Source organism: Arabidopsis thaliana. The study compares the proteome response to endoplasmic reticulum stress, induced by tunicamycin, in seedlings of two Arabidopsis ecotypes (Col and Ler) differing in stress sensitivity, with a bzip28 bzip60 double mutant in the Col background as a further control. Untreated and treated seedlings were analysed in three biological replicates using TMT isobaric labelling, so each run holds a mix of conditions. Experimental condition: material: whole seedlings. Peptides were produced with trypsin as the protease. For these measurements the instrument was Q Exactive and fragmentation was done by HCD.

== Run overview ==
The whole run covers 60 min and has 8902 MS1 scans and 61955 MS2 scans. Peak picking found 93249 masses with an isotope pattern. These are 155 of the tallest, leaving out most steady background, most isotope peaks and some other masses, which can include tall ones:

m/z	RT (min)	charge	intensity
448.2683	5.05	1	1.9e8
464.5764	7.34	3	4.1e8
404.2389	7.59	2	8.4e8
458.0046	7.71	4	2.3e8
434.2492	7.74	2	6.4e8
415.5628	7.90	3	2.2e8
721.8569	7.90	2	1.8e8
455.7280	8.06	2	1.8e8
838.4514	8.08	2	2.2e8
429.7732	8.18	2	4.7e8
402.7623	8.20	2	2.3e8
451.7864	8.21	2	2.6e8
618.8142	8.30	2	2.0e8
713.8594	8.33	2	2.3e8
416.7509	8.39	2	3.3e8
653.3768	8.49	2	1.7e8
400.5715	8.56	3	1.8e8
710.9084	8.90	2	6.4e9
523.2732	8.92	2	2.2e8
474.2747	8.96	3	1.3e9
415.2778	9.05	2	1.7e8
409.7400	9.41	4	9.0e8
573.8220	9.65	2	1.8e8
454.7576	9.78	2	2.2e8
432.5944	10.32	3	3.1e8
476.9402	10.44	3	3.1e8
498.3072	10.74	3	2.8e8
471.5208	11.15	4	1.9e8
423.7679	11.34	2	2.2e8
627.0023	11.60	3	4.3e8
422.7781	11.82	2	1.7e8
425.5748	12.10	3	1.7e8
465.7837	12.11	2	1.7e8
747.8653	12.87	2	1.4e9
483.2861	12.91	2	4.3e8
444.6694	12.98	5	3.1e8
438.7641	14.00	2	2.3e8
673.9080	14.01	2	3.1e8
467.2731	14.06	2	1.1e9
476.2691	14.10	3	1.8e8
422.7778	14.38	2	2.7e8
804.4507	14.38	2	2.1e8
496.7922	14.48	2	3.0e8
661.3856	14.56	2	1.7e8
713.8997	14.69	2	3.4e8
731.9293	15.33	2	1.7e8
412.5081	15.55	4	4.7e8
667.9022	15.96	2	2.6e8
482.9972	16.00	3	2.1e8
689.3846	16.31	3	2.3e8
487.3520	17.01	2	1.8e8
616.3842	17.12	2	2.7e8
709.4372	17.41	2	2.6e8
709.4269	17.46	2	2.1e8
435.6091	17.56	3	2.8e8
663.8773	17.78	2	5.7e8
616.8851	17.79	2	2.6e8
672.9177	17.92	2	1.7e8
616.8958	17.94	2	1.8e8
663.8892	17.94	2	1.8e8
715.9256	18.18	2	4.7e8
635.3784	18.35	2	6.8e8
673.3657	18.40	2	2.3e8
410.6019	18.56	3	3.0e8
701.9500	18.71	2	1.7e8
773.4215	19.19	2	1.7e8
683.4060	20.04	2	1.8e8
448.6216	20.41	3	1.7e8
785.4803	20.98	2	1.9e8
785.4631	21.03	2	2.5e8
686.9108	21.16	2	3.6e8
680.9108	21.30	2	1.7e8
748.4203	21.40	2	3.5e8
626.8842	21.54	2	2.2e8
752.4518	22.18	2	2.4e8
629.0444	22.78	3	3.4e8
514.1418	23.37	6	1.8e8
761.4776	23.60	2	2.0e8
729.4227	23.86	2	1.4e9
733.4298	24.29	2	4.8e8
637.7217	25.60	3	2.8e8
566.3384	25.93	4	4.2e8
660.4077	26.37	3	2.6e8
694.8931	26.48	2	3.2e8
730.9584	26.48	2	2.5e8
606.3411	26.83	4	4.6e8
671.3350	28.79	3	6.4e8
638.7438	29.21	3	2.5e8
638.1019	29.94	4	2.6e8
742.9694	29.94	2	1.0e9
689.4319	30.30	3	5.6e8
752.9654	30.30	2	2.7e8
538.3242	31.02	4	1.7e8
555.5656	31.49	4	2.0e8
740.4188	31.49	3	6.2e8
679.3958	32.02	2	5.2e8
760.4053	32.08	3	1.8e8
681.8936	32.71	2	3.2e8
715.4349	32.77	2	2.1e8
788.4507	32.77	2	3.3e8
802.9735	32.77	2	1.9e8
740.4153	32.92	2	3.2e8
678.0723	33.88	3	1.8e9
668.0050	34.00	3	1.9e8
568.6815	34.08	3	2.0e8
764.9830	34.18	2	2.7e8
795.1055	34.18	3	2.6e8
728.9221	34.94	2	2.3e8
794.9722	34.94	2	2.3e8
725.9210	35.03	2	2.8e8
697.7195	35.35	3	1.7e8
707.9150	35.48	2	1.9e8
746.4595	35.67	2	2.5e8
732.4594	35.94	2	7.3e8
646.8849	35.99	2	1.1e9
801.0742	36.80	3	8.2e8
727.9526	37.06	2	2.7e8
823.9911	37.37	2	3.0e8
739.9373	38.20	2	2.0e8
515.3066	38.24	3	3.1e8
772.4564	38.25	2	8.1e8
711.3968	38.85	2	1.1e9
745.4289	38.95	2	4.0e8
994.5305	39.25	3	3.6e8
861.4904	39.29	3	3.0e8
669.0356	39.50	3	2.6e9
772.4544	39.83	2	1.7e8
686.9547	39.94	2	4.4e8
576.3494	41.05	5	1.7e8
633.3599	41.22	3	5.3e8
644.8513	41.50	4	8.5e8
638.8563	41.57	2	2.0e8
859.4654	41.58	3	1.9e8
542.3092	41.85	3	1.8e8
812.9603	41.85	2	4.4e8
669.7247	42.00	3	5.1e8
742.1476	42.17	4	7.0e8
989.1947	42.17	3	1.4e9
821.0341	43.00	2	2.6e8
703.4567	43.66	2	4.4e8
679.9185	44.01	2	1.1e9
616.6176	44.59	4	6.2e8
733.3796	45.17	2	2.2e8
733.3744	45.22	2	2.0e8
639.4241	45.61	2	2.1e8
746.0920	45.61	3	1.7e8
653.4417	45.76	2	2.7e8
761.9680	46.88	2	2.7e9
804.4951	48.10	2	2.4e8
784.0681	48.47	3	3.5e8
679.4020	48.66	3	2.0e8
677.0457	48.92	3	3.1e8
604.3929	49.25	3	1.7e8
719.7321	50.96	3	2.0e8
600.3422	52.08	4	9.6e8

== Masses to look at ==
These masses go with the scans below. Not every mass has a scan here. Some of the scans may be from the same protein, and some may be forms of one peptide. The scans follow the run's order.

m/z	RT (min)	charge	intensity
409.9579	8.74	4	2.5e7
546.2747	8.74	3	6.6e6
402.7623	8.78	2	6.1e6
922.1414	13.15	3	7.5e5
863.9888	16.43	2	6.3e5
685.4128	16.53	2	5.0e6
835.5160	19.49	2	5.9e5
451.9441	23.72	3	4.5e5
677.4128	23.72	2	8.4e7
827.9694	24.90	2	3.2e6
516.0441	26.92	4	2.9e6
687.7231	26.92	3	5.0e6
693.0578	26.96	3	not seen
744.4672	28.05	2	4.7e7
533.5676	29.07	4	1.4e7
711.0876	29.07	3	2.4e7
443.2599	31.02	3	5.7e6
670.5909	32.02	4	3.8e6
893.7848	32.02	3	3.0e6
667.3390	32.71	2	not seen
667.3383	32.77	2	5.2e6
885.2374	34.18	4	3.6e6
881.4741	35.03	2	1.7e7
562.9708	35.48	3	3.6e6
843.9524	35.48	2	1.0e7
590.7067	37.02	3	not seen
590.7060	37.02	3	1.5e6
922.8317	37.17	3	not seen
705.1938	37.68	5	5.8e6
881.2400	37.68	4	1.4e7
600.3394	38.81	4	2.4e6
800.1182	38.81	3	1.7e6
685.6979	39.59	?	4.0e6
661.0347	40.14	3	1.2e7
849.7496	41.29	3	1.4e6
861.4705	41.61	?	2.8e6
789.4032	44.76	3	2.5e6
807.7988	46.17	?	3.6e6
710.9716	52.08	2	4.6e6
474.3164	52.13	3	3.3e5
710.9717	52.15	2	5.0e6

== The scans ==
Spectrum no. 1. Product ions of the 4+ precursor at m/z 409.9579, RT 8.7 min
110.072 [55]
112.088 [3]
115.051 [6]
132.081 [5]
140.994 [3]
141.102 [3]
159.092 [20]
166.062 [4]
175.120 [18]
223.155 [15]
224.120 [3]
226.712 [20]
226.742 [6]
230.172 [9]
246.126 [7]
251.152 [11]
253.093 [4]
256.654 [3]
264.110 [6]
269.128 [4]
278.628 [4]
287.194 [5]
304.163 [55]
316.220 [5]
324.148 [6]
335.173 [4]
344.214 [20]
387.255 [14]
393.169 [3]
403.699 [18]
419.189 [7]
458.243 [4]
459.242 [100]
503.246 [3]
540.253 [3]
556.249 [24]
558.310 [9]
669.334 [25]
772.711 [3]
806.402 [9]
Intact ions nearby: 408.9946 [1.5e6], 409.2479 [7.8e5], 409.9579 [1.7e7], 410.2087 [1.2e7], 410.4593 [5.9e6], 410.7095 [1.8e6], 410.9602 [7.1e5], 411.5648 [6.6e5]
Marked peaks: y1 at 175.12; y2 at 304.16; y3 at 419.19; y4 at 556.25; y4 2+ at 278.63; y5 at 669.33; y5 2+ at 335.17; y6 2+ at 403.70; y8 2+ at 540.25; b1 at 287.19; b2 at 344.21; b3 at 459.24; b4 at 558.31; a2 at 316.22; internal-HI-CO at 223.16; internal-HI at 251.15; internal-HD at 253.09; internal-WH at 324.15; internal-HIHD at 503.25; Imm-H at 110.07; Imm-R-NH3 at 112.09; Imm-W at 159.09; whole tag at 230.17
Possible peptides:
- [+229.1629]-GGDVSWHIHDER (highly likely, 90%)

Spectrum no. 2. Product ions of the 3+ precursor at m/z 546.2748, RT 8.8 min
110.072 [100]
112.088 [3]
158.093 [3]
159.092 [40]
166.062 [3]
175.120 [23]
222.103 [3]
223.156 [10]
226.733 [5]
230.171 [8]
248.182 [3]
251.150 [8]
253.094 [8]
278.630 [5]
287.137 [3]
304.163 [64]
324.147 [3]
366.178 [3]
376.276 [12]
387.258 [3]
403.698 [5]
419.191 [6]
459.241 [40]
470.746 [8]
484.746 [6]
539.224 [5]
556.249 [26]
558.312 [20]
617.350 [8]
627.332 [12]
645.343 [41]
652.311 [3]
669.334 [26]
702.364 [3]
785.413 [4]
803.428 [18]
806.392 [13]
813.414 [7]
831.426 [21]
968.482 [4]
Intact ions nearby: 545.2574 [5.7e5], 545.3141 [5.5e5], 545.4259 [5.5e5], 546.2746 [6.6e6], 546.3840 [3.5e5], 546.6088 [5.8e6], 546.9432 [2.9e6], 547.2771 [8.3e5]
Same neutral mass as scan 1, at another charge and at about the same time. Shared peaks include scan 1's b4, y1, y2, y3, y4, y4 2+, y5 and y6 2+.
Marked peaks: y1 at 175.12; y2 at 304.16; y3 at 419.19; y4 at 556.25; y4 2+ at 278.63; y5 at 669.33; y6 at 806.39; y6 2+ at 403.70; b3 at 459.24; b4 at 558.31; b5 at 645.34; b6 at 831.43; b7 at 968.48; b7 2+ at 484.75; y1-NH3 at 158.09; y2-NH3 at 287.14; y4-NH3 at 539.22; y5-NH3 at 652.31; b5-H2O at 627.33; b6-H2O at 813.41; a5 at 617.35; a6 at 803.43; internal-HI-CO at 223.16; internal-HI at 251.15; internal-HD at 253.09; internal-WH at 324.15; internal-IHD at 366.18; Imm-H at 110.07; Imm-R-NH3 at 112.09; Imm-W at 159.09; whole tag at 230.17
Possible peptides:
- [+229.1629]-GGDVSWHIHDER (almost certain, 99%)

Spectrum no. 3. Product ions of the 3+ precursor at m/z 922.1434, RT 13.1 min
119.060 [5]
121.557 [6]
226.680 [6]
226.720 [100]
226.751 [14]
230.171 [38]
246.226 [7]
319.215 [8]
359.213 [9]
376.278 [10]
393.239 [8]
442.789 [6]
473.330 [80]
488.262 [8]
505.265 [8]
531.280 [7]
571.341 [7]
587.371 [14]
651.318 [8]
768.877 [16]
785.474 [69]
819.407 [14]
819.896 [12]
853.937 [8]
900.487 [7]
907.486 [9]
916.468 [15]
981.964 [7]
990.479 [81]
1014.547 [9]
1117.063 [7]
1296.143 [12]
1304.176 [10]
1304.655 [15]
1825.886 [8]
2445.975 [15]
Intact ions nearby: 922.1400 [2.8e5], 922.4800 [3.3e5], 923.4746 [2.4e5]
Marked peaks: y1 at 376.28; y2 at 473.33; y3 at 587.37; y5 at 785.47; y5 2+ at 393.24; y6 at 900.49; y7 at 1014.55; b1 at 359.21; b2 at 488.26; b3 at 651.32; b6 2+ at 505.27; b11 2+ at 768.88; b12 2+ at 819.41; b15 2+ at 990.48; b15-NH3 2+ at 981.96; parent-NH3 3+ at 916.47; whole tag at 230.17; b12 2+ isotope at 819.90
Possible peptides:
- [+229.1629]-EEYTTRPATEETINDPTNPK[+229.1629] (highly likely, 90%)

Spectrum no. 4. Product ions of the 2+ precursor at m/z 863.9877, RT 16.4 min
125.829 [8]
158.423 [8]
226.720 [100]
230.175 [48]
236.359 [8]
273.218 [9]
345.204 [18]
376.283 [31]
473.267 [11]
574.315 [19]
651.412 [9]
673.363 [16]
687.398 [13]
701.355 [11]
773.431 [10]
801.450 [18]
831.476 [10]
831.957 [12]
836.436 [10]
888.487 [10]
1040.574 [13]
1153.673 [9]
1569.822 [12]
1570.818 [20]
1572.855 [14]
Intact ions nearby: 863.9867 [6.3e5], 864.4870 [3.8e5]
Marked peaks: y1 at 376.28; y3 at 651.41; y7 at 1040.57; y8 at 1153.67; b1 at 345.20; b2 at 473.27; b3 at 574.32; b4 at 687.40; b5 at 801.45; b6 at 888.49; whole tag at 230.18
Possible peptides:
- [+229.1629]-DQTLNSSTFQK[+229.1629] (almost certain, 99%)

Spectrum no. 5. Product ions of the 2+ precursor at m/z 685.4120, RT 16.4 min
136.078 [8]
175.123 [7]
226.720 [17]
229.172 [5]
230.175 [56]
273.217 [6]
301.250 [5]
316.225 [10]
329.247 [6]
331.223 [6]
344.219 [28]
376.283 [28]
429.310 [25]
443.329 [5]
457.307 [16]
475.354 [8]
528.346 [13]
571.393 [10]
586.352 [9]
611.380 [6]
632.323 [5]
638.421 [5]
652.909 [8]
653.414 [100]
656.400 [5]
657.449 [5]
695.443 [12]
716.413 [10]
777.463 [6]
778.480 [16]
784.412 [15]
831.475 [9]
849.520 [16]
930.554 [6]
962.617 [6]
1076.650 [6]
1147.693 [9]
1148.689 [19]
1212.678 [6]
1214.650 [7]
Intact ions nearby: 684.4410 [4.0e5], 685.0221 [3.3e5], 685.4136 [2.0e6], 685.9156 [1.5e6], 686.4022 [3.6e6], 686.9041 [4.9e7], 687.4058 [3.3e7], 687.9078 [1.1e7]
Marked peaks: y1 at 376.28; y2 at 475.35; y3 at 638.42; y4 at 695.44; b1 at 344.22; b2 at 457.31; b3 at 528.35; y5-CH4SO at 778.48; y6-CH4SO at 849.52; y7-CH4SO at 962.62; b4-CH4SO at 611.38; b6-CH4SO at 831.48; b7-CH4SO at 930.55; a1 at 316.23; a2 at 429.31; parent-CH4SO 2+ at 653.41; Imm-Y at 136.08; whole tag at 230.18
Possible peptides:
- [+229.1629]-NIAM[+15.9949]GYVK[+229.1629] (almost certain, 99%)

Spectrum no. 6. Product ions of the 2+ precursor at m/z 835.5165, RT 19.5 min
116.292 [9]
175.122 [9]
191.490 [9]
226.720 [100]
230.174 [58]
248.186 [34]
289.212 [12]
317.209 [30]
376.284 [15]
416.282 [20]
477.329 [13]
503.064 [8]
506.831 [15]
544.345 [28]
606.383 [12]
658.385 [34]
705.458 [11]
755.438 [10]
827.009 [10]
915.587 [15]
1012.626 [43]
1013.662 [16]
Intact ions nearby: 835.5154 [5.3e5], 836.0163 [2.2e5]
Marked peaks: y1 at 376.28; y2 at 477.33; y3 at 606.38; y4 at 705.46; y6 at 915.59; y7 at 1012.63; y7 2+ at 506.83; b1 at 317.21; b2 at 416.28; b3 at 544.35; b4 at 658.39; b5 at 755.44; a1 at 289.21; parent-NH3 2+ at 827.01; whole tag at 230.17
Possible peptides:
- [+229.1629]-SVQNPPLVETK[+229.1629] (almost certain, 99%)

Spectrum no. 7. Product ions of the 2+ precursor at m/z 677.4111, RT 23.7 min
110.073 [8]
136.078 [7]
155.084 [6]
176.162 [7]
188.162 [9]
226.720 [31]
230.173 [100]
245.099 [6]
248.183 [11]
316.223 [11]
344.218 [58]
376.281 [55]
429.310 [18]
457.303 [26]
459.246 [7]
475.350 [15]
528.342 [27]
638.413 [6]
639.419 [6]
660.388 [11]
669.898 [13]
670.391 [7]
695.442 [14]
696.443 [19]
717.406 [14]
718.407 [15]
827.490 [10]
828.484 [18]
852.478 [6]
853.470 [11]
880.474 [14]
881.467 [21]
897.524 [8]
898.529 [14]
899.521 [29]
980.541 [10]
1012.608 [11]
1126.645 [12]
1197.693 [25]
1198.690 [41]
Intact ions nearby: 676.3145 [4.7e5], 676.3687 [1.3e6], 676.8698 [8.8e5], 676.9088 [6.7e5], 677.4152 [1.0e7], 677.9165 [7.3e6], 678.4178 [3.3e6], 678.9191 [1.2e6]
Compared with scan 5, the neutral mass is about 16.00 Da lighter. Shared peaks include scan 5's b1, b2, b3, y1, y2, y3 and y4.
Marked peaks: y1 at 376.28; y2 at 475.35; y3 at 638.41; y4 at 695.44; y6 at 897.52; b1 at 344.22; b2 at 457.30; b3 at 528.34; a1 at 316.22; a2 at 429.31; Imm-Y at 136.08; whole tag at 230.17
Possible peptides:
- [+229.1629]-NIAMGYVK[+229.1629] (almost certain, 99%)

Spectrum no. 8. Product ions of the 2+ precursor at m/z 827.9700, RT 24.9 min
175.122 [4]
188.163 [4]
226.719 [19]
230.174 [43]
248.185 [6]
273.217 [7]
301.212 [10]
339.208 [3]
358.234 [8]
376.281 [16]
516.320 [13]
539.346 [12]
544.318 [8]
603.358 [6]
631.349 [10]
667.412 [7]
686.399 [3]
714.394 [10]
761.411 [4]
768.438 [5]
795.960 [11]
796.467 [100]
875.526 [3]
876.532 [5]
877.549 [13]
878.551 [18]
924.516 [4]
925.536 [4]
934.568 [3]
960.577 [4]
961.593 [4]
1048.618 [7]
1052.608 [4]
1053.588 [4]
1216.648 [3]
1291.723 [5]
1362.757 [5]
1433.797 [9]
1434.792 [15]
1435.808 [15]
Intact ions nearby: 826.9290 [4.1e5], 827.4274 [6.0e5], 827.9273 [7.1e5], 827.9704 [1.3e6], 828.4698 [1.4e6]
Marked peaks: y1 at 376.28; y2 at 539.35; y3 at 667.41; y5 at 877.55; b1 at 301.21; b2 at 358.23; b3 at 544.32; b4 at 631.35; y6-CH4SO at 960.58; b5-CH4SO at 714.39; b7-CH4SO at 924.52; a1 at 273.22; a3 at 516.32; a4 at 603.36; parent-CH4SO 2+ at 795.96; internal-PIQ at 339.21; whole tag at 230.17; y6-CH4SO isotope at 961.59
Possible peptides:
- [+229.1629]-AGWSM[+15.9949]PIQYK[+229.1629] (almost certain, 99%)

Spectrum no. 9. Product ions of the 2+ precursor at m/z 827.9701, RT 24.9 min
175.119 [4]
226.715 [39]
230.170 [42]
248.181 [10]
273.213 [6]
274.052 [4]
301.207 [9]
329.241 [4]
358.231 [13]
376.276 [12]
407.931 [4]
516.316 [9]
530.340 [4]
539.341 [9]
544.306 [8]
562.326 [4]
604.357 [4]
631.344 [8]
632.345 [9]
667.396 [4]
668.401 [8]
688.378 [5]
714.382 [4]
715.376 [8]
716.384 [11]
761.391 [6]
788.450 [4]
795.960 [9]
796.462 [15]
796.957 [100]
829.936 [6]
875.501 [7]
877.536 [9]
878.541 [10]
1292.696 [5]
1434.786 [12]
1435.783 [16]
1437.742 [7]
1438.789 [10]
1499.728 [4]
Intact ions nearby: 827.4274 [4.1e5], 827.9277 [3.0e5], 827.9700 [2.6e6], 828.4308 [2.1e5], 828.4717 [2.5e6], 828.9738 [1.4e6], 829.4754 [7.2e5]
The same precursor as scan 8 and at about the same time. Recurring here: scan 8's b1, b2, b3, b4, y1, y2, y3 and y5.
Marked peaks: y1 at 376.28; y2 at 539.34; y3 at 667.40; y5 at 877.54; b1 at 301.21; b2 at 358.23; b3 at 544.31; b4 at 631.34; b5-CH4SO at 714.38; a1 at 273.21; a3 at 516.32; parent-CH4SO 2+ at 795.96; whole tag at 230.17; parent-CH4SO 2+ isotope at 796.46
Possible peptides:
- [+229.1629]-AGWSM[+15.9949]PIQYK[+229.1629] (almost certain, 99%)

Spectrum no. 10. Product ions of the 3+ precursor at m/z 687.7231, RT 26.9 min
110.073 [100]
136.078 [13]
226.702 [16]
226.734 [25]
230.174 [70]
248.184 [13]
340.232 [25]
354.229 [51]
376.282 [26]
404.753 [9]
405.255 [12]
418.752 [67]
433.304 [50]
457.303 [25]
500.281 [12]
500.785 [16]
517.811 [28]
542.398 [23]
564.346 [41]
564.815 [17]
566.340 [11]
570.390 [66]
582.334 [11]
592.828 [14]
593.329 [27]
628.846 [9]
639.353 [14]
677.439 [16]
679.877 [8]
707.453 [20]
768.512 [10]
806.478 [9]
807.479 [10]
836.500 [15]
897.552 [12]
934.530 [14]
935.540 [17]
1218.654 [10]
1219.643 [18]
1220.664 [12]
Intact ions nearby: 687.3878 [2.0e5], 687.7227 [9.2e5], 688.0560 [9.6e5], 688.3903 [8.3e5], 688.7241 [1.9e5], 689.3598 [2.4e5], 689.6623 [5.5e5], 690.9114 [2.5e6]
Marked peaks: y1 at 376.28; y2 at 433.30; y3 at 564.35; y4 at 677.44; y5 at 806.48; y7 at 934.53; b2 at 457.30; b3 at 570.39; b4 at 707.45; b4 2+ at 354.23; b5 at 836.50; b5 2+ at 418.75; b6 2+ at 500.28; b8 2+ at 592.83; a3 at 542.40; Imm-H at 110.07; Imm-Y at 136.08; whole tag at 230.17
Possible peptides:
- [+229.1629]-LNIHEYQGAELMGK[+229.1629] (almost certain, 99%)

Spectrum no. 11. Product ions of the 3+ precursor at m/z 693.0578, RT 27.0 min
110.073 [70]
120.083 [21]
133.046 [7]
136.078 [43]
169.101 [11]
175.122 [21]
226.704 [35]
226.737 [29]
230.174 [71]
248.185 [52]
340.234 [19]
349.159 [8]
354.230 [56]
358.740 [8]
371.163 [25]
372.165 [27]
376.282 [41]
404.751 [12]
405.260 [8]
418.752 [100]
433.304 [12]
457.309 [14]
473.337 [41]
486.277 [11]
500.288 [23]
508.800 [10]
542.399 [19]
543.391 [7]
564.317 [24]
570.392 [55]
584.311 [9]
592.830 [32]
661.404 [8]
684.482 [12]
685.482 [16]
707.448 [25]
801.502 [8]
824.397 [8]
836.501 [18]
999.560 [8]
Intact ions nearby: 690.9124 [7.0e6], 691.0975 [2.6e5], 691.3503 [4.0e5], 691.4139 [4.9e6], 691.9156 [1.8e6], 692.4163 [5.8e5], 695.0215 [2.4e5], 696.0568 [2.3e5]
Compared with scan 10, the neutral mass is about 16.00 Da heavier. Recurring here: scan 10's b4, b4 2+, b5, b5 2+, b6 2+, b8 2+, y1 and y2.
Marked peaks: y1 at 376.28; y2 at 433.30; b2 at 457.31; b3 at 570.39; b4 at 707.45; b4 2+ at 354.23; b5 at 836.50; b5 2+ at 418.75; b6 at 999.56; b6 2+ at 500.29; b7 2+ at 564.32; b8 2+ at 592.83; b8-NH3 2+ at 584.31; a3 at 542.40; internal-YQG at 349.16; Imm-H at 110.07; Imm-Y at 136.08; whole tag at 230.17
Possible peptides:
- [+229.1629]-LNIHEYQGAELM[+15.9949]GK[+229.1629] (almost certain, 99%)

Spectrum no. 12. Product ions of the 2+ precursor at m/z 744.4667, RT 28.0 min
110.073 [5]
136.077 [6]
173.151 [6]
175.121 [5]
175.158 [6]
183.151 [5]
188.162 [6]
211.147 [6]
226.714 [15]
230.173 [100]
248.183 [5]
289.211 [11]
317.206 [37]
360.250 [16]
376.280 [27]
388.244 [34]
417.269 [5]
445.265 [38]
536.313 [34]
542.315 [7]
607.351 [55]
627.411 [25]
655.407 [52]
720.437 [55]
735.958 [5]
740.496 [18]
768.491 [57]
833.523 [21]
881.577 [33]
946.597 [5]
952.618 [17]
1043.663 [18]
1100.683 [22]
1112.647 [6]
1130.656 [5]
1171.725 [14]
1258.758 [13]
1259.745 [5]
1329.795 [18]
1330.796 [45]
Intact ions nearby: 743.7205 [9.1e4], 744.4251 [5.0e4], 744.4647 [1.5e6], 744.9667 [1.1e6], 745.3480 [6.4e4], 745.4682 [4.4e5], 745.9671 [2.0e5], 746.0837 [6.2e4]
Marked peaks: y1 at 376.28; y2 at 536.31; y3 at 607.35; y4 at 720.44; y5 at 833.52; y5 2+ at 417.27; y7 at 1043.66; y8 at 1100.68; y9 at 1171.73; b1 at 317.21; b2 at 388.24; b3 at 445.27; b4 at 542.32; b5 at 655.41; b6 at 768.49; b7 at 881.58; b8 at 952.62; b9 at 1112.65; a1 at 289.21; a2 at 360.25; a5 at 627.41; a6 at 740.50; internal-PL-CO at 183.15; internal-PL at 211.15; whole tag at 230.17
Possible peptides:
- [+229.1629]-SAGPLIIAC[+57.0215]K[+229.1629] (almost certain, 99%)

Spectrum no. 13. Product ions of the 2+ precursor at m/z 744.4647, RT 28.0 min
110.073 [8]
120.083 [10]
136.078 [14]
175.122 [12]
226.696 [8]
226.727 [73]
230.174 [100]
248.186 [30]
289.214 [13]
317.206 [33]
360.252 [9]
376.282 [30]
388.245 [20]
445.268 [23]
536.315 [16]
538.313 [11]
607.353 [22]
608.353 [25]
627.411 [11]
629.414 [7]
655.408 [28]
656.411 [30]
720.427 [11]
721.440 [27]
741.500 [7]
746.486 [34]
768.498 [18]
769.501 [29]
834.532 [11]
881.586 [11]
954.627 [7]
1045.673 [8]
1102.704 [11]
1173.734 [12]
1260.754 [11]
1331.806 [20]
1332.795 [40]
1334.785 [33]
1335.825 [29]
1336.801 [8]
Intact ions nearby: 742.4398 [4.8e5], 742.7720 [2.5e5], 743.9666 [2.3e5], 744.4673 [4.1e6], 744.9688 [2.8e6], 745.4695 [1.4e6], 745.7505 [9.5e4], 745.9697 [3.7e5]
The same precursor as scan 12 and at about the same time. Recurring here: scan 12's b2, b3, b5, b6, b7, y1, y2 and y3.
Marked peaks: y1 at 376.28; y2 at 536.32; y3 at 607.35; b1 at 317.21; b2 at 388.25; b3 at 445.27; b5 at 655.41; b6 at 768.50; b7 at 881.59; a1 at 289.21; a2 at 360.25; a5 at 627.41; whole tag at 230.17
Possible peptides:
- [+229.1629]-SAGPLIIAC[+57.0215]K[+229.1629] (almost certain, 99%)

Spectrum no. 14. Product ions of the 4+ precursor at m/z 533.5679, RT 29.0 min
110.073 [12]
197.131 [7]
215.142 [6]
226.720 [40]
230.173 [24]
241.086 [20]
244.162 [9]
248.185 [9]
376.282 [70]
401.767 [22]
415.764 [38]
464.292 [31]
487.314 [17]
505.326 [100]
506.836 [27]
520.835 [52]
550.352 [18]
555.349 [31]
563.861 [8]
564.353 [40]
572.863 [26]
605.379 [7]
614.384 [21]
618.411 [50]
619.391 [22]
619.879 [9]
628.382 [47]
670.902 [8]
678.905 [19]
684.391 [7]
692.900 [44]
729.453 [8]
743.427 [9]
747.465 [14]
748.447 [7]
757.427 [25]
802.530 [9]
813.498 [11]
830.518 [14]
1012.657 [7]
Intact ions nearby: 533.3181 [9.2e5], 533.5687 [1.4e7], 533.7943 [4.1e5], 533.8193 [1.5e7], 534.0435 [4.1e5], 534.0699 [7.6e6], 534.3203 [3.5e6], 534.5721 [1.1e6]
Marked peaks: y1 at 376.28; y2 at 505.33; y3 at 618.41; b5 at 830.52; b5 2+ at 415.76; b6 2+ at 464.29; b7 2+ at 520.84; b8 2+ at 564.35; b9 2+ at 628.38; b10 2+ at 692.90; b11 2+ at 757.43; y2-H2O at 487.31; y2-H2O 2+ at 244.16; y4-H2O at 729.45; b5-NH3 at 813.50; b8-H2O 2+ at 555.35; b10-NH3 2+ at 684.39; a5 at 802.53; whole tag at 230.17
Possible peptides:
- [+229.1629]-FRPSIPLSQEELEK[+229.1629] (almost certain, 99%)

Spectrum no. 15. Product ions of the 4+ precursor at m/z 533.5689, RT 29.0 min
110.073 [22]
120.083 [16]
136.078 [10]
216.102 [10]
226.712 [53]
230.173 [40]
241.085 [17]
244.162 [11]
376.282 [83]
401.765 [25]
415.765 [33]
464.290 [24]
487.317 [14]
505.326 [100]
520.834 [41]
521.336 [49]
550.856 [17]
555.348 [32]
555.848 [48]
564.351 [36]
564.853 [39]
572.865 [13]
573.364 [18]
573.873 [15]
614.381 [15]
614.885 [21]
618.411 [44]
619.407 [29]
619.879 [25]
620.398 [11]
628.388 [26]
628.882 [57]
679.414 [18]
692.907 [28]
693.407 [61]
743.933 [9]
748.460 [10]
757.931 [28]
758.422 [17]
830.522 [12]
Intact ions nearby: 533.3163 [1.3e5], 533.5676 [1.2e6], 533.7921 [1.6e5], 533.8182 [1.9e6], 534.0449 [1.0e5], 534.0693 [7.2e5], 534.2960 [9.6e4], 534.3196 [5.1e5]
The same precursor as scan 14 and at about the same time. Shared peaks include that scan's b6 2+, b7 2+, b8 2+, b9 2+, b10 2+, y1, y2 and y3.
Marked peaks: y1 at 376.28; y2 at 505.33; y3 at 618.41; b5 at 830.52; b5 2+ at 415.77; b6 2+ at 464.29; b7 2+ at 520.83; b8 2+ at 564.35; b9 2+ at 628.39; b10 2+ at 692.91; y2-H2O at 487.32; y2-H2O 2+ at 244.16; b8-H2O 2+ at 555.35; internal-SQ at 216.10; Imm-F at 120.08; whole tag at 230.17; b7 2+ isotope at 521.34; b8 2+ isotope at 564.85; y3 isotope at 619.41
Possible peptides:
- [+229.1629]-FRPSIPLSQEELEK[+229.1629] (almost certain, 99%)

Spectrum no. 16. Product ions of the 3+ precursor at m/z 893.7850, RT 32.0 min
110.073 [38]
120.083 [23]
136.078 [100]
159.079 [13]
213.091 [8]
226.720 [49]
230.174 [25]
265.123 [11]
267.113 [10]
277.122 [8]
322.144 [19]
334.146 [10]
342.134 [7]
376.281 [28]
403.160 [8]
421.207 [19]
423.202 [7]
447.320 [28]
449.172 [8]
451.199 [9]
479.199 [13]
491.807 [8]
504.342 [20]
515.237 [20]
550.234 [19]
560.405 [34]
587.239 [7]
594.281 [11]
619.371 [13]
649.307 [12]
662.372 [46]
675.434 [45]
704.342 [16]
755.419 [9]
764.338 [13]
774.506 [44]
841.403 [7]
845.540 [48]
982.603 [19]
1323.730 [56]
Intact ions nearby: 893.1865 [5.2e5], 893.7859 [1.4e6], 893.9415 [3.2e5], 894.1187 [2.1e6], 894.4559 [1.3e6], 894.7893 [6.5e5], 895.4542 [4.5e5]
Marked peaks: y1 at 376.28; y2 at 447.32; y3 at 560.41; y4 at 675.43; y5 at 774.51; y6 at 845.54; y7 at 982.60; y7 2+ at 491.81; y10 at 1323.73; y10 2+ at 662.37; y12 2+ at 755.42; b2 at 159.08; b3 at 322.14; internal-PD at 213.09; internal-YT at 265.12; internal-EH at 267.11; internal-FE at 277.12; internal-GFE at 334.15; internal-PDE at 342.13; internal-HAVD at 423.20; internal-EDGF at 449.17; internal-PDEH at 479.20; internal-PDEHA at 550.23; internal-PDEHAV at 649.31; Imm-H at 110.07; Imm-F at 120.08; Imm-Y at 136.08; whole tag at 230.17
Possible peptides:
- TGYTGEDGFEISVPDEHAVDLAK[+229.1629] (almost certain, 99%)

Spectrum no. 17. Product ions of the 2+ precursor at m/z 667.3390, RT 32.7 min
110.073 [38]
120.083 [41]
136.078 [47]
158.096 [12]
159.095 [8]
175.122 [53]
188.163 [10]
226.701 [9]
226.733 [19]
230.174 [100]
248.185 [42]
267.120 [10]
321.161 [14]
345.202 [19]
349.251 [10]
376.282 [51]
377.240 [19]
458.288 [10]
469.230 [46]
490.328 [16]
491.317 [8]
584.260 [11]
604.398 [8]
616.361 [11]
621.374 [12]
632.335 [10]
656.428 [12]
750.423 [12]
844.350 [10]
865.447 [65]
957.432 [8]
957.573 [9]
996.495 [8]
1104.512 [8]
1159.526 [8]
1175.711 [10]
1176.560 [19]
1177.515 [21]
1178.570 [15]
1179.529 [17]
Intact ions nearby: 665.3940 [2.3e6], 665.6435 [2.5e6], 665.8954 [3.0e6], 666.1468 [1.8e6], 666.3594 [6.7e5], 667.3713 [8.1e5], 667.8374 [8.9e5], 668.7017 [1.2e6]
Marked peaks: y1 at 175.12; y3 at 469.23; y4 at 584.26; y6 at 844.35; y7 at 957.43; b1 at 377.24; b2 at 490.33; b3 at 621.37; b4 at 750.42; b5 at 865.45; b6 at 996.50; y1-NH3 at 158.10; y2-NH3 at 321.16; a1 at 349.25; Imm-F at 120.08; Imm-Y at 136.08; whole tag at 230.17
Possible peptides:
- [+229.1629]-FLMEDMYR (almost certain, 99%)

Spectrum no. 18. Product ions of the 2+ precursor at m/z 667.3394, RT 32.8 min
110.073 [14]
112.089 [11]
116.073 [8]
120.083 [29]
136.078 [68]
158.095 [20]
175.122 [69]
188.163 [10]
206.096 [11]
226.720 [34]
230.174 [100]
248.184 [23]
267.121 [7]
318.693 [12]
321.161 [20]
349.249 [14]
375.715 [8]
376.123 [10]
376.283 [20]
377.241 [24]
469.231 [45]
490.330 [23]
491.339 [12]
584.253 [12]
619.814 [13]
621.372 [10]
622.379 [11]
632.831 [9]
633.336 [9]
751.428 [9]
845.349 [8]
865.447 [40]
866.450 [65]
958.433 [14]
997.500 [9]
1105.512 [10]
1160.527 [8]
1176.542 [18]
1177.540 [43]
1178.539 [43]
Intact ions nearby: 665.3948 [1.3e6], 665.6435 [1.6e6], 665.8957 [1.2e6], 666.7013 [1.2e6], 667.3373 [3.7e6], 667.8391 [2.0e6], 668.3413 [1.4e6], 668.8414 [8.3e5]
The same precursor as scan 17 and at about the same time. Shared peaks include scan 17's b1, b2, b3, b5, y1, y3 and y4.
Marked peaks: y1 at 175.12; y3 at 469.23; y4 at 584.25; b1 at 377.24; b2 at 490.33; b3 at 621.37; b5 at 865.45; y1-NH3 at 158.10; y2-NH3 at 321.16; a1 at 349.25; internal-MED at 376.12; Imm-R-NH3 at 112.09; Imm-F at 120.08; Imm-Y at 136.08; whole tag at 230.17; b2 isotope at 491.34
Possible peptides:
- [+229.1629]-FLMEDMYR (almost certain, 99%)

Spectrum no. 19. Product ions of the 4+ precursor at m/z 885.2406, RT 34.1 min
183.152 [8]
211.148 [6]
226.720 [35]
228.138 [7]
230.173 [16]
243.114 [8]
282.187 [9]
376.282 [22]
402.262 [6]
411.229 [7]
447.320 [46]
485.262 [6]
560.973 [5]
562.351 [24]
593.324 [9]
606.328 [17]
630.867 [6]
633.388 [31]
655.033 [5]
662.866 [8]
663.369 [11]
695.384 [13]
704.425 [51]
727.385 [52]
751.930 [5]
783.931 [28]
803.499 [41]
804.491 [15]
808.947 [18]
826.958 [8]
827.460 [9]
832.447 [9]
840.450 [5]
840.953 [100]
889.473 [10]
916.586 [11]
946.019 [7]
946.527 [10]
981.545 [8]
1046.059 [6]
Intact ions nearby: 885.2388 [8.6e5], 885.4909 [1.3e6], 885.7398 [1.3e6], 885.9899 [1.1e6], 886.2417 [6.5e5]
Marked peaks: y1 at 376.28; y2 at 447.32; y3 at 562.35; y4 at 633.39; y5 at 704.43; y7 at 916.59; b3 2+ at 402.26; b6 2+ at 606.33; b7 2+ at 662.87; b8 2+ at 727.39; b9 2+ at 783.93; b10 2+ at 840.95; b11 2+ at 889.47; b12 2+ at 946.02; b13 2+ at 981.55; b14 2+ at 1046.06; b4-NH3 at 946.53; b10-NH3 2+ at 832.45; internal-PL-CO at 183.15; internal-PL at 211.15; internal-IN at 228.14; internal-NQ at 243.11; internal-PLA at 282.19; internal-PLAE at 411.23; whole tag at 230.17; b7 2+ isotope at 663.37
Possible peptides:
- [+229.1629]-K[+229.1629]TDC[+57.0215]TM[+15.9949]LEINPLAETSTNQLVAADAK[+229.1629] (almost certain, 99%)

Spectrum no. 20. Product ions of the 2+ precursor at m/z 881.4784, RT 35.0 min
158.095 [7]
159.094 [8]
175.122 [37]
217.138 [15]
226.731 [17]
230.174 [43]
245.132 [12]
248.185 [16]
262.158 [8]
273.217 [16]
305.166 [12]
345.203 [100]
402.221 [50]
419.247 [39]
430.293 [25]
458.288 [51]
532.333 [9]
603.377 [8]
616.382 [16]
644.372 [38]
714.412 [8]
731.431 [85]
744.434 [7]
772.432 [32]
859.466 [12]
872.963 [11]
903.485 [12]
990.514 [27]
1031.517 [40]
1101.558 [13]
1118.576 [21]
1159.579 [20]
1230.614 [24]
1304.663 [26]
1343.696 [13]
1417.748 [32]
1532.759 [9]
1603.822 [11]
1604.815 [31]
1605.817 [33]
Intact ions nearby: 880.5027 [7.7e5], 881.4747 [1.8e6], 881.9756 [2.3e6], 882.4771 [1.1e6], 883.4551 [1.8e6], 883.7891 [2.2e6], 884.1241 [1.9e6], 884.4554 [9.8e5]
Marked peaks: y1 at 175.12; y3 at 419.25; y4 at 532.33; y5 at 603.38; y6 at 731.43; y8 at 903.49; y9 at 990.51; y10 at 1118.58; y11 at 1304.66; y12 at 1417.75; b1 at 345.20; b2 at 458.29; b3 at 644.37; b4 at 772.43; b5 at 859.47; b7 at 1031.52; b8 at 1159.58; b9 at 1230.61; b10 at 1343.70; y1-NH3 at 158.10; y2-NH3 at 305.17; y3-NH3 at 402.22; y6-NH3 at 714.41; y10-NH3 at 1101.56; a2 at 430.29; a3 at 616.38; a4 at 744.43; parent-NH3 2+ at 872.96; internal-PF-CO at 217.14; internal-PF at 245.13; Imm-W at 159.09; whole tag at 230.17
Possible peptides:
- [+229.1629]-DLWQSGDQALPFR (almost certain, 99%)

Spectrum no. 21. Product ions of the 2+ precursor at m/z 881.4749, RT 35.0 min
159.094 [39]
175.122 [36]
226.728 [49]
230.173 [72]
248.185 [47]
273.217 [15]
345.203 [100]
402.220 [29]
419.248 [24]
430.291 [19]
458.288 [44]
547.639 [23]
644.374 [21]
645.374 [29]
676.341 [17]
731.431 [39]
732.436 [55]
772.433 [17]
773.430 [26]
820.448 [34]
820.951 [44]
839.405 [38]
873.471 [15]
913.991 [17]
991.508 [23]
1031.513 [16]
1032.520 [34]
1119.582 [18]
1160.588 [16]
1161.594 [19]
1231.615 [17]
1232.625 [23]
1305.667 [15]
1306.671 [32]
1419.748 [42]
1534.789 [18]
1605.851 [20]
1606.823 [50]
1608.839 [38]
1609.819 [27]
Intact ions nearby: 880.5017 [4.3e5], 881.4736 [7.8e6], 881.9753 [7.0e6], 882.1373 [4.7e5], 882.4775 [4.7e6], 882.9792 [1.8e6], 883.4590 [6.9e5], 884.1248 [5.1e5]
Same precursor as scan 20 and at about the same time. The peaks in common include that scan's b1, b2, b3, b4, b7, y1, y3 and y6.
Marked peaks: y1 at 175.12; y3 at 419.25; y6 at 731.43; b1 at 345.20; b2 at 458.29; b3 at 644.37; b4 at 772.43; b7 at 1031.51; y3-NH3 at 402.22; a2 at 430.29; Imm-W at 159.09; whole tag at 230.17
Possible peptides:
- [+229.1629]-DLWQSGDQALPFR (almost certain, 99%)

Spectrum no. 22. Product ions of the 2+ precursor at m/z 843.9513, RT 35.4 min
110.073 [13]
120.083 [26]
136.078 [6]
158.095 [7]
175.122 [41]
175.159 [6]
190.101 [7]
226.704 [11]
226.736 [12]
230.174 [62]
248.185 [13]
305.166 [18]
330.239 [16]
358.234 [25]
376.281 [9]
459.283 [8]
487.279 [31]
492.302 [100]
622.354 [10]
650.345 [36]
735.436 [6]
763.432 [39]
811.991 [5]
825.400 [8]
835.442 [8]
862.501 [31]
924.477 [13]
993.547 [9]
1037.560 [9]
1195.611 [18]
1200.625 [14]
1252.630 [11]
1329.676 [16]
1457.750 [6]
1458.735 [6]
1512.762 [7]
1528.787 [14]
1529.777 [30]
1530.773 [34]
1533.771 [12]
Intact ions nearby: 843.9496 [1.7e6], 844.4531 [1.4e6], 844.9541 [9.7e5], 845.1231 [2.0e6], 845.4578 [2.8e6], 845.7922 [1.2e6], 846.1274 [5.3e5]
Marked peaks: y1 at 175.12; y4 at 492.30; y7 at 825.40; y8 at 924.48; y9 at 1037.56; y10 at 1200.63; y11 at 1329.68; b1 at 358.23; b2 at 487.28; b3 at 650.35; b4 at 763.43; b5 at 862.50; b6 at 993.55; b8 at 1195.61; b9 at 1252.63; y1-NH3 at 158.10; y2-NH3 at 305.17; a1 at 330.24; a2 at 459.28; a3 at 622.35; a4 at 735.44; parent-NH3 2+ at 835.44; Imm-F at 120.08; Imm-Y at 136.08; whole tag at 230.17
Possible peptides:
- [+229.1629]-QEYIVMSDGLFR (almost certain, 99%)

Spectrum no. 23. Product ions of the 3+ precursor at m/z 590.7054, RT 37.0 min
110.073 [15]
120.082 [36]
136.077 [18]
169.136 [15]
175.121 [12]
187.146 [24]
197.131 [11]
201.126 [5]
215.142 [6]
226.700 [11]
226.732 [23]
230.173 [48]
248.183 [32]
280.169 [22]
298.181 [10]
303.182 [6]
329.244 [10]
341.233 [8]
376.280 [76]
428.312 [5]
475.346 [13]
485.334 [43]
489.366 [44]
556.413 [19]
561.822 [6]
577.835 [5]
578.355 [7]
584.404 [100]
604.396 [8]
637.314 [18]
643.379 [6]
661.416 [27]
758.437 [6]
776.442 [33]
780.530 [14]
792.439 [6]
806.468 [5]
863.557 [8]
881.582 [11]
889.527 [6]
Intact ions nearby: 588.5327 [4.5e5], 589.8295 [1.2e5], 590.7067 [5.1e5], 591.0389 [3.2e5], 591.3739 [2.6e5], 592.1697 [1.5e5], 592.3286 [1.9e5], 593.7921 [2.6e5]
Marked peaks: y1 at 376.28; y2 at 489.37; y3 at 604.40; y4 at 661.42; y5 at 776.44; y6 at 889.53; y10 2+ at 643.38; b1 at 329.24; b2 at 428.31; b3 at 485.33; b4 at 584.40; b6 at 780.53; b7 at 881.58; y5-H2O at 758.44; b7-H2O at 863.56; a4 at 556.41; internal-VP-CO at 169.14; internal-TI-CO at 187.15; internal-VP at 197.13; internal-VT at 201.13; internal-TI at 215.14; internal-PVT-H2O at 280.17; internal-PVT at 298.18; whole tag at 230.17
Possible peptides:
- [+229.1629]-VVGVPVTIN[+0.9840]GDLK[+229.1629] (almost certain, 99%)

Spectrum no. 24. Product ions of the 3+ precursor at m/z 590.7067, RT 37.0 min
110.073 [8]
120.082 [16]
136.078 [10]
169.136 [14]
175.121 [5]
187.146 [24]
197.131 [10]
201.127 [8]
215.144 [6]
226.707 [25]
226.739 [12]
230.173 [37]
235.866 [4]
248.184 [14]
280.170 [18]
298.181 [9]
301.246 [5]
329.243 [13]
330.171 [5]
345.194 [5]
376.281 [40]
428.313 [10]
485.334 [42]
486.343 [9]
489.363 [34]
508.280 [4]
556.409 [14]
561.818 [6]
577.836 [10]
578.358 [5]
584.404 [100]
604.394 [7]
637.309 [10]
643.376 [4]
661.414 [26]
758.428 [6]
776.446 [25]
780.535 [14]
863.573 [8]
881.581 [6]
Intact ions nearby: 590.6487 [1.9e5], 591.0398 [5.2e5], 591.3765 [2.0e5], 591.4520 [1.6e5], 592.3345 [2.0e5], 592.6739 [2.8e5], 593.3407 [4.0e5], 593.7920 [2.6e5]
The same precursor as scan 23 and at about the same time. Shared peaks include scan 23's b4, b6, b7, y1, y2, y3, y4 and y5.
Marked peaks: y1 at 376.28; y2 at 489.36; y3 at 604.39; y4 at 661.41; y5 at 776.45; b1 at 329.24; b2 at 428.31; b3 at 485.33; b4 at 584.40; b6 at 780.54; b7 at 881.58; y5-H2O at 758.43; b7-H2O at 863.57; a1 at 301.25; a4 at 556.41; internal-VP-CO at 169.14; internal-TI-CO at 187.15; internal-VP at 197.13; internal-VT at 201.13; internal-TI at 215.14; internal-PVT-H2O at 280.17; internal-PVT at 298.18; internal-TIN[+0.9840] at 330.17; whole tag at 230.17; b3 isotope at 486.34
Possible peptides:
- [+229.1629]-VVGVPVTIN[+0.9840]GDLK[+229.1629] (highly likely, 90%)

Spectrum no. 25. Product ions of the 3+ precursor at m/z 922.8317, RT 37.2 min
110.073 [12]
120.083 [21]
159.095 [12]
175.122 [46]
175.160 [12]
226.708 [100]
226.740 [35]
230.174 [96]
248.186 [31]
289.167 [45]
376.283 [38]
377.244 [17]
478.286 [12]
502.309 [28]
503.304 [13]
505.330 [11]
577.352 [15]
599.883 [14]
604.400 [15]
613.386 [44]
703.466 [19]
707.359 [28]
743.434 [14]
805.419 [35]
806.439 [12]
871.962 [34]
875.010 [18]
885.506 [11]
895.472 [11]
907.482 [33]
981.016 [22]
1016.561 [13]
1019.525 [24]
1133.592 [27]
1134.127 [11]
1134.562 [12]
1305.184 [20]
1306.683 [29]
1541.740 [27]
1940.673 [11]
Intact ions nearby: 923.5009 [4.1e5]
Marked peaks: y1 at 175.12; y4 at 502.31; y7 at 805.42; y9 at 1019.53; y10 at 1134.56; y13 at 1541.74; b1 at 377.24; b2 at 478.29; b3 at 577.35; b7 2+ at 613.39; b9 2+ at 743.43; b7-H2O 2+ at 604.40; Imm-F at 120.08; whole tag at 230.17; y4 isotope at 503.30
Possible peptides:
- [+229.1629]-FTVGAYK[+229.1629]PYFDVDTSDVVER (almost certain, 99%)

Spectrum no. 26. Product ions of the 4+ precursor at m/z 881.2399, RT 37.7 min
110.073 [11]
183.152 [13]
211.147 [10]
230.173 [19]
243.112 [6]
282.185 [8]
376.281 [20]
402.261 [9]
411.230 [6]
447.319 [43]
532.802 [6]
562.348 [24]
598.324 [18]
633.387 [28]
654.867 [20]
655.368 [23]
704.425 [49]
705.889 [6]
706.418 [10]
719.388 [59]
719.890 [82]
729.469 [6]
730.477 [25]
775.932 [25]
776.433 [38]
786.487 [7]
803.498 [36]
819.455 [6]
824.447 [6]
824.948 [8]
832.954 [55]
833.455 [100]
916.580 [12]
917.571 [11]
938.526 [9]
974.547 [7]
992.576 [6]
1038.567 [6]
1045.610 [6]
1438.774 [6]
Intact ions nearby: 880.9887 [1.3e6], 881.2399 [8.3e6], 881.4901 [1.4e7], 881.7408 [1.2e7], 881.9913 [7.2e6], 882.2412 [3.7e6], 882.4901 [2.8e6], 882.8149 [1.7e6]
Compared with scan 19, the neutral mass is about 16.00 Da lighter. Shared peaks include that scan's b3 2+, y1, y2, y3, y4, y5 and y7. Moved by the same mass, divided by the ion's charge: that scan's b6 2+ to 598.32, b7 2+ to 654.87, b8 2+ to 719.39, b9 2+ to 775.93, b10 2+ to 832.95.
Marked peaks: y1 at 376.28; y2 at 447.32; y3 at 562.35; y4 at 633.39; y5 at 704.43; y7 at 916.58; y14 2+ at 824.45; b3 2+ at 402.26; b5 2+ at 532.80; b6 2+ at 598.32; b7 2+ at 654.87; b8 2+ at 719.39; b9 2+ at 775.93; b10 2+ at 832.95; b3-NH3 at 786.49; internal-PL-CO at 183.15; internal-PL at 211.15; internal-NQ at 243.11; internal-PLA at 282.19; internal-PLAE at 411.23; whole tag at 230.17; b7 2+ isotope at 655.37; b8 2+ isotope at 719.89; b9 2+ isotope at 776.43; y14 2+ isotope at 824.95; b10 2+ isotope at 833.46; y7 isotope at 917.57
Possible peptides:
- [+229.1629]-K[+229.1629]TDC[+57.0215]TMLEINPLAETSTNQLVAADAK[+229.1629] (almost certain, 99%)

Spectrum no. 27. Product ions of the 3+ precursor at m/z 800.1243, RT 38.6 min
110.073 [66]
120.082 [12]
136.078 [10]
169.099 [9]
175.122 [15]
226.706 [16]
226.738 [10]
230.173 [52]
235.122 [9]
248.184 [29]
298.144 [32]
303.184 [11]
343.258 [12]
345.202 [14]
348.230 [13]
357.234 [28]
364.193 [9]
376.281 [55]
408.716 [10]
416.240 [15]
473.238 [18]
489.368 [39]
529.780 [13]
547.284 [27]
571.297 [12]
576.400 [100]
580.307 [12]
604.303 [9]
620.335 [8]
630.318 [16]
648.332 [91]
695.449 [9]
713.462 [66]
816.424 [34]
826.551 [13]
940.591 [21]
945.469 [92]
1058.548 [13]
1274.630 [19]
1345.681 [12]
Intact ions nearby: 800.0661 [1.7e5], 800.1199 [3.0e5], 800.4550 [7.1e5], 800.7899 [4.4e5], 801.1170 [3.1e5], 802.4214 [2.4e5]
Marked peaks: y1 at 376.28; y2 at 489.37; y3 at 576.40; y4 at 713.46; y4 2+ at 357.23; y5 at 826.55; y6 at 940.59; b1 at 345.20; b2 at 416.24; b3 at 547.28; b4 at 648.33; b6 at 816.42; b7 at 945.47; b8 at 1058.55; b10 at 1274.63; b11 at 1345.68; y4-H2O at 695.45; y4-H2O 2+ at 348.23; b4-H2O at 630.32; a4 at 620.34; internal-PA at 169.10; internal-PAE at 298.14; Imm-H at 110.07; whole tag at 230.17
Possible peptides:
- [+229.1629]-DAMTPAEITDALNLHSIK[+229.1629] (almost certain, 99%)

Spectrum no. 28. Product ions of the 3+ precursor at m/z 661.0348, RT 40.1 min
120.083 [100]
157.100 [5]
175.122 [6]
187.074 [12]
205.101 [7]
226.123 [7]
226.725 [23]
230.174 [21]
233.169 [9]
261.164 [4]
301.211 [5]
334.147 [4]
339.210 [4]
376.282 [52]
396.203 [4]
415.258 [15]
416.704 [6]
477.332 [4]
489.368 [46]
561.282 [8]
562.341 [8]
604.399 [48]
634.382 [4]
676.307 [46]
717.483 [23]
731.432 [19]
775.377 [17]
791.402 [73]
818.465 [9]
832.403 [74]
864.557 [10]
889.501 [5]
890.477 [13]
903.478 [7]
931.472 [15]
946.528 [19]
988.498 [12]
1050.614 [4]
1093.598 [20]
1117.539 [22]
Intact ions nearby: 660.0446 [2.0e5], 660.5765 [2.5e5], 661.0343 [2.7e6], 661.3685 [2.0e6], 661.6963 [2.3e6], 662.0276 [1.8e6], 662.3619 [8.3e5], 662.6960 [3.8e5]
Marked peaks: y1 at 376.28; y2 at 489.37; y3 at 604.40; y4 at 717.48; y5 at 864.56; y7 at 1050.61; b3 at 561.28; b4 at 676.31; b5 at 775.38; b6 at 832.40; b7 at 931.47; b8 at 988.50; b9 at 1117.54; a7 at 903.48; internal-VG at 157.10; internal-GE at 187.07; internal-FL-CO at 233.17; internal-FL at 261.16; internal-GEF at 334.15; Imm-F at 120.08; whole tag at 230.17
Possible peptides:
- [+229.1629]-SEDDVGVGEFLDLK[+229.1629] (almost certain, 99%)

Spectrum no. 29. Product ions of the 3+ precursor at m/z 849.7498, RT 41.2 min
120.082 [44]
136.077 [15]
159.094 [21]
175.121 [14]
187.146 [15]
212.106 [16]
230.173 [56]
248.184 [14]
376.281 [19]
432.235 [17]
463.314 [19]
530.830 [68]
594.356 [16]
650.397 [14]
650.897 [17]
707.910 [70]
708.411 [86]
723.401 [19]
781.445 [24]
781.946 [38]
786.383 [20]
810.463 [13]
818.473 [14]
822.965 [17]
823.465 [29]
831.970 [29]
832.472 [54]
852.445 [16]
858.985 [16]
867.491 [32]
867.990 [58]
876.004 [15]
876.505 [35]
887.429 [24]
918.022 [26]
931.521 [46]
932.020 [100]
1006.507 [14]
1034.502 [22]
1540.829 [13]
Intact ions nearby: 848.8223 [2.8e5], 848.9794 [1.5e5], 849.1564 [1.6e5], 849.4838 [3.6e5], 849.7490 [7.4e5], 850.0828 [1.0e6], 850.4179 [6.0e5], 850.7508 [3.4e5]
Marked peaks: y1 at 376.28; y2 at 463.31; y3 at 594.36; y4 at 723.40; y5 at 852.45; b6 at 887.43; b7 at 1034.50; a7 at 1006.51; Imm-F at 120.08; Imm-Y at 136.08; Imm-W at 159.09; whole tag at 230.17
Possible peptides:
- [+229.1629]-N[+0.9840]GQNWGFPTYNWEEMSK[+229.1629] (more likely than not, 70%)
- [+229.1629]-NGQN[+0.9840]WGFPTYNWEEMSK[+229.1629] (less likely, 15%)
- anything else (less likely, 15%)
These differ only in where the modification sits.

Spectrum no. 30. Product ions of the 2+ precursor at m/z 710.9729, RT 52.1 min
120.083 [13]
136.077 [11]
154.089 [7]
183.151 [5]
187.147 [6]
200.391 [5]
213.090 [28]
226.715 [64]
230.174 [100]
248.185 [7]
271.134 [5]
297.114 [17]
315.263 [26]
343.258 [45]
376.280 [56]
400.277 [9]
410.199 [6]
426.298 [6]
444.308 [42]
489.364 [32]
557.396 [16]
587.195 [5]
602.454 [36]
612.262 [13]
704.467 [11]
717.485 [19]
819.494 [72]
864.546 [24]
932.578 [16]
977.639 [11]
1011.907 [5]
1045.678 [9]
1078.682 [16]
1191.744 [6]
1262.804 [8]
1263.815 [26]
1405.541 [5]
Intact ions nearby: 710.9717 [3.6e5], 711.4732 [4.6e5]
Marked peaks: y1 at 376.28; y2 at 489.36; y3 at 602.45; y4 at 717.49; y5 at 864.55; y6 at 977.64; y7 at 1078.68; b1 at 343.26; b2 at 444.31; b3 at 557.40; b4 at 704.47; b5 at 819.49; b6 at 932.58; b7 at 1045.68; b2-H2O at 426.30; a1 at 315.26; Imm-F at 120.08; whole tag at 230.17
Possible peptides:
- [+229.1629]-LTIFDIIK[+229.1629] (almost certain, 99%)

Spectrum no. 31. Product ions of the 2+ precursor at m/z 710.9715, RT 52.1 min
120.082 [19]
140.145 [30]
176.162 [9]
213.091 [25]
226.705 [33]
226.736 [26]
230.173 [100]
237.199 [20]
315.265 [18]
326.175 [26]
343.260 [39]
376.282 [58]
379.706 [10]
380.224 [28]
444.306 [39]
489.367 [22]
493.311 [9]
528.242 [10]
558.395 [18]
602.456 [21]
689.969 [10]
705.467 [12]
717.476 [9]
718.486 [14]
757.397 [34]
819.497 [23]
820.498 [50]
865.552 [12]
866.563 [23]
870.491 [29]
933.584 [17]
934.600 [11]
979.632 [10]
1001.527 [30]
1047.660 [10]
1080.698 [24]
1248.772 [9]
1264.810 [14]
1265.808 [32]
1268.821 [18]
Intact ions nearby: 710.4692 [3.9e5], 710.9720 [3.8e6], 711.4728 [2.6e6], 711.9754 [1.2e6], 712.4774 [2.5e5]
The same precursor as scan 30 and at about the same time. Shared peaks include that scan's b1, b2, b5, y1, y2, y3 and y4.
Marked peaks: y1 at 376.28; y2 at 489.37; y3 at 602.46; y4 at 717.48; b1 at 343.26; b2 at 444.31; b5 at 819.50; a1 at 315.27; Imm-F at 120.08; whole tag at 230.17
Possible peptides:
- [+229.1629]-LTIFDIIK[+229.1629] (almost certain, 99%)

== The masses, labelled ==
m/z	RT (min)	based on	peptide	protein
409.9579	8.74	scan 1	[+229.1629]-GGDVSWHIHDER	GDCST
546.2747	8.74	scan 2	[+229.1629]-GGDVSWHIHDER	GDCST
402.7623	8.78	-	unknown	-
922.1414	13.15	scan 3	[+229.1629]-EEYTTRPATEETINDPTNPK[+229.1629]	DPE2
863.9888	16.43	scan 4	[+229.1629]-DQTLNSSTFQK[+229.1629]	DPE2
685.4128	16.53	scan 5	[+229.1629]-NIAM[+15.9949]GYVK[+229.1629]	GDCST
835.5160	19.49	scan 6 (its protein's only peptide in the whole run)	[+229.1629]-SVQNPPLVETK[+229.1629]	SRF7 (rests on one peptide)
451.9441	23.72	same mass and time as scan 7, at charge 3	[+229.1629]-NIAMGYVK[+229.1629]	GDCST
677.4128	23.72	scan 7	[+229.1629]-NIAMGYVK[+229.1629]	GDCST
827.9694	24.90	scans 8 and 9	[+229.1629]-AGWSM[+15.9949]PIQYK[+229.1629]	GDCST
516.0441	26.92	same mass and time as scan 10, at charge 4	[+229.1629]-LNIHEYQGAELMGK[+229.1629]	At2g20420
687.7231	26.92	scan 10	[+229.1629]-LNIHEYQGAELMGK[+229.1629]	At2g20420
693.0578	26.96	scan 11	[+229.1629]-LNIHEYQGAELM[+15.9949]GK[+229.1629]	At2g20420
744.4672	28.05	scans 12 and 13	[+229.1629]-SAGPLIIAC[+57.0215]K[+229.1629]	At2g20420
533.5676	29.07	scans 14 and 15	[+229.1629]-FRPSIPLSQEELEK[+229.1629]	DPE2
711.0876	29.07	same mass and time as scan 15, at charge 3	[+229.1629]-FRPSIPLSQEELEK[+229.1629]	DPE2
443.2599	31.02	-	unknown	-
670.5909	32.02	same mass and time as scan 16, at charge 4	TGYTGEDGFEISVPDEHAVDLAK[+229.1629]	GDCST
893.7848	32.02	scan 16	TGYTGEDGFEISVPDEHAVDLAK[+229.1629]	GDCST
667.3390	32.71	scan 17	[+229.1629]-FLMEDMYR	PFP-ALPHA2
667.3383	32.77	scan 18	[+229.1629]-FLMEDMYR	PFP-ALPHA2
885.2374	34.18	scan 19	[+229.1629]-K[+229.1629]TDC[+57.0215]TM[+15.9949]LEINPLAETSTNQLVAADAK[+229.1629]	At2g20420
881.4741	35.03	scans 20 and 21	[+229.1629]-DLWQSGDQALPFR	DPE2
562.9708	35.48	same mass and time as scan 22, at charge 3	[+229.1629]-QEYIVMSDGLFR	DPE2
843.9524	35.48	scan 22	[+229.1629]-QEYIVMSDGLFR	DPE2
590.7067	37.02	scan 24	[+229.1629]-VVGVPVTIN[+0.9840]GDLK[+229.1629]	PFP-ALPHA2
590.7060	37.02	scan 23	[+229.1629]-VVGVPVTIN[+0.9840]GDLK[+229.1629]	PFP-ALPHA2
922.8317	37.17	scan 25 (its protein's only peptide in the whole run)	[+229.1629]-FTVGAYK[+229.1629]PYFDVDTSDVVER	Protein YIP (F4K4B8) (rests on one peptide)
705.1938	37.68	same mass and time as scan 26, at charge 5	[+229.1629]-K[+229.1629]TDC[+57.0215]TMLEINPLAETSTNQLVAADAK[+229.1629]	At2g20420
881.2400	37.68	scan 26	[+229.1629]-K[+229.1629]TDC[+57.0215]TMLEINPLAETSTNQLVAADAK[+229.1629]	At2g20420
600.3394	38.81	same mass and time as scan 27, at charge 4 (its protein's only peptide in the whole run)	[+229.1629]-DAMTPAEITDALNLHSIK[+229.1629]	ADP-ribosylation factor-like protein 5 (A0A5S9XEW8) (rests on one peptide)
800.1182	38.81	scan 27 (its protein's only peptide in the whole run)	[+229.1629]-DAMTPAEITDALNLHSIK[+229.1629]	ADP-ribosylation factor-like protein 5 (A0A5S9XEW8) (rests on one peptide)
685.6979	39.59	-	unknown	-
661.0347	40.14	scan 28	[+229.1629]-SEDDVGVGEFLDLK[+229.1629]	DPE2
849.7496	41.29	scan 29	[+229.1629]-N[+0.9840]GQNWGFPTYNWEEMSK[+229.1629] (site uncertain)	DPE2
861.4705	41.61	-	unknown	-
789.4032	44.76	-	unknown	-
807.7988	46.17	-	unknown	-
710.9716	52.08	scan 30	[+229.1629]-LTIFDIIK[+229.1629]	PFP-ALPHA2
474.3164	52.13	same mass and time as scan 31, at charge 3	[+229.1629]-LTIFDIIK[+229.1629]	PFP-ALPHA2
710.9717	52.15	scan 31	[+229.1629]-LTIFDIIK[+229.1629]	PFP-ALPHA2

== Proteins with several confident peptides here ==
- Scans 1, 2, 5, 7, 8, 9 and 16: 4 peptides of Aminomethyltransferase, mitochondrial (GDCST, O65396). These scans cover residues 56-65, 170-181, 226-248 and 364-371 of its 408 residues.
- Scans 3, 4, 14, 15, 20, 21, 22, 28 and 29: 7 peptides of 4-alpha-glucanotransferase DPE2 (DPE2, Q8RXD9). These scans cover residues 118-130, 253-264, 282-295, 393-403, 524-540, 586-599 and 875-894 of its 955 residues.
- Scans 10, 11, 12, 13, 19 and 26: 3 peptides of Succinate--CoA ligase [ADP-forming] subunit beta, mitochondrial (At2g20420, O82662). These scans cover residues 27-40, 152-161 and 224-249 of its 421 residues.
- Scans 17, 18, 23, 24, 30 and 31: 3 peptides of Pyrophosphate--fructose 6-phosphate 1-phosphotransferase subunit alpha 2 (PFP-ALPHA2, Q9C9K3). These scans cover residues 212-224, 296-303 and 529-536 of its 617 residues.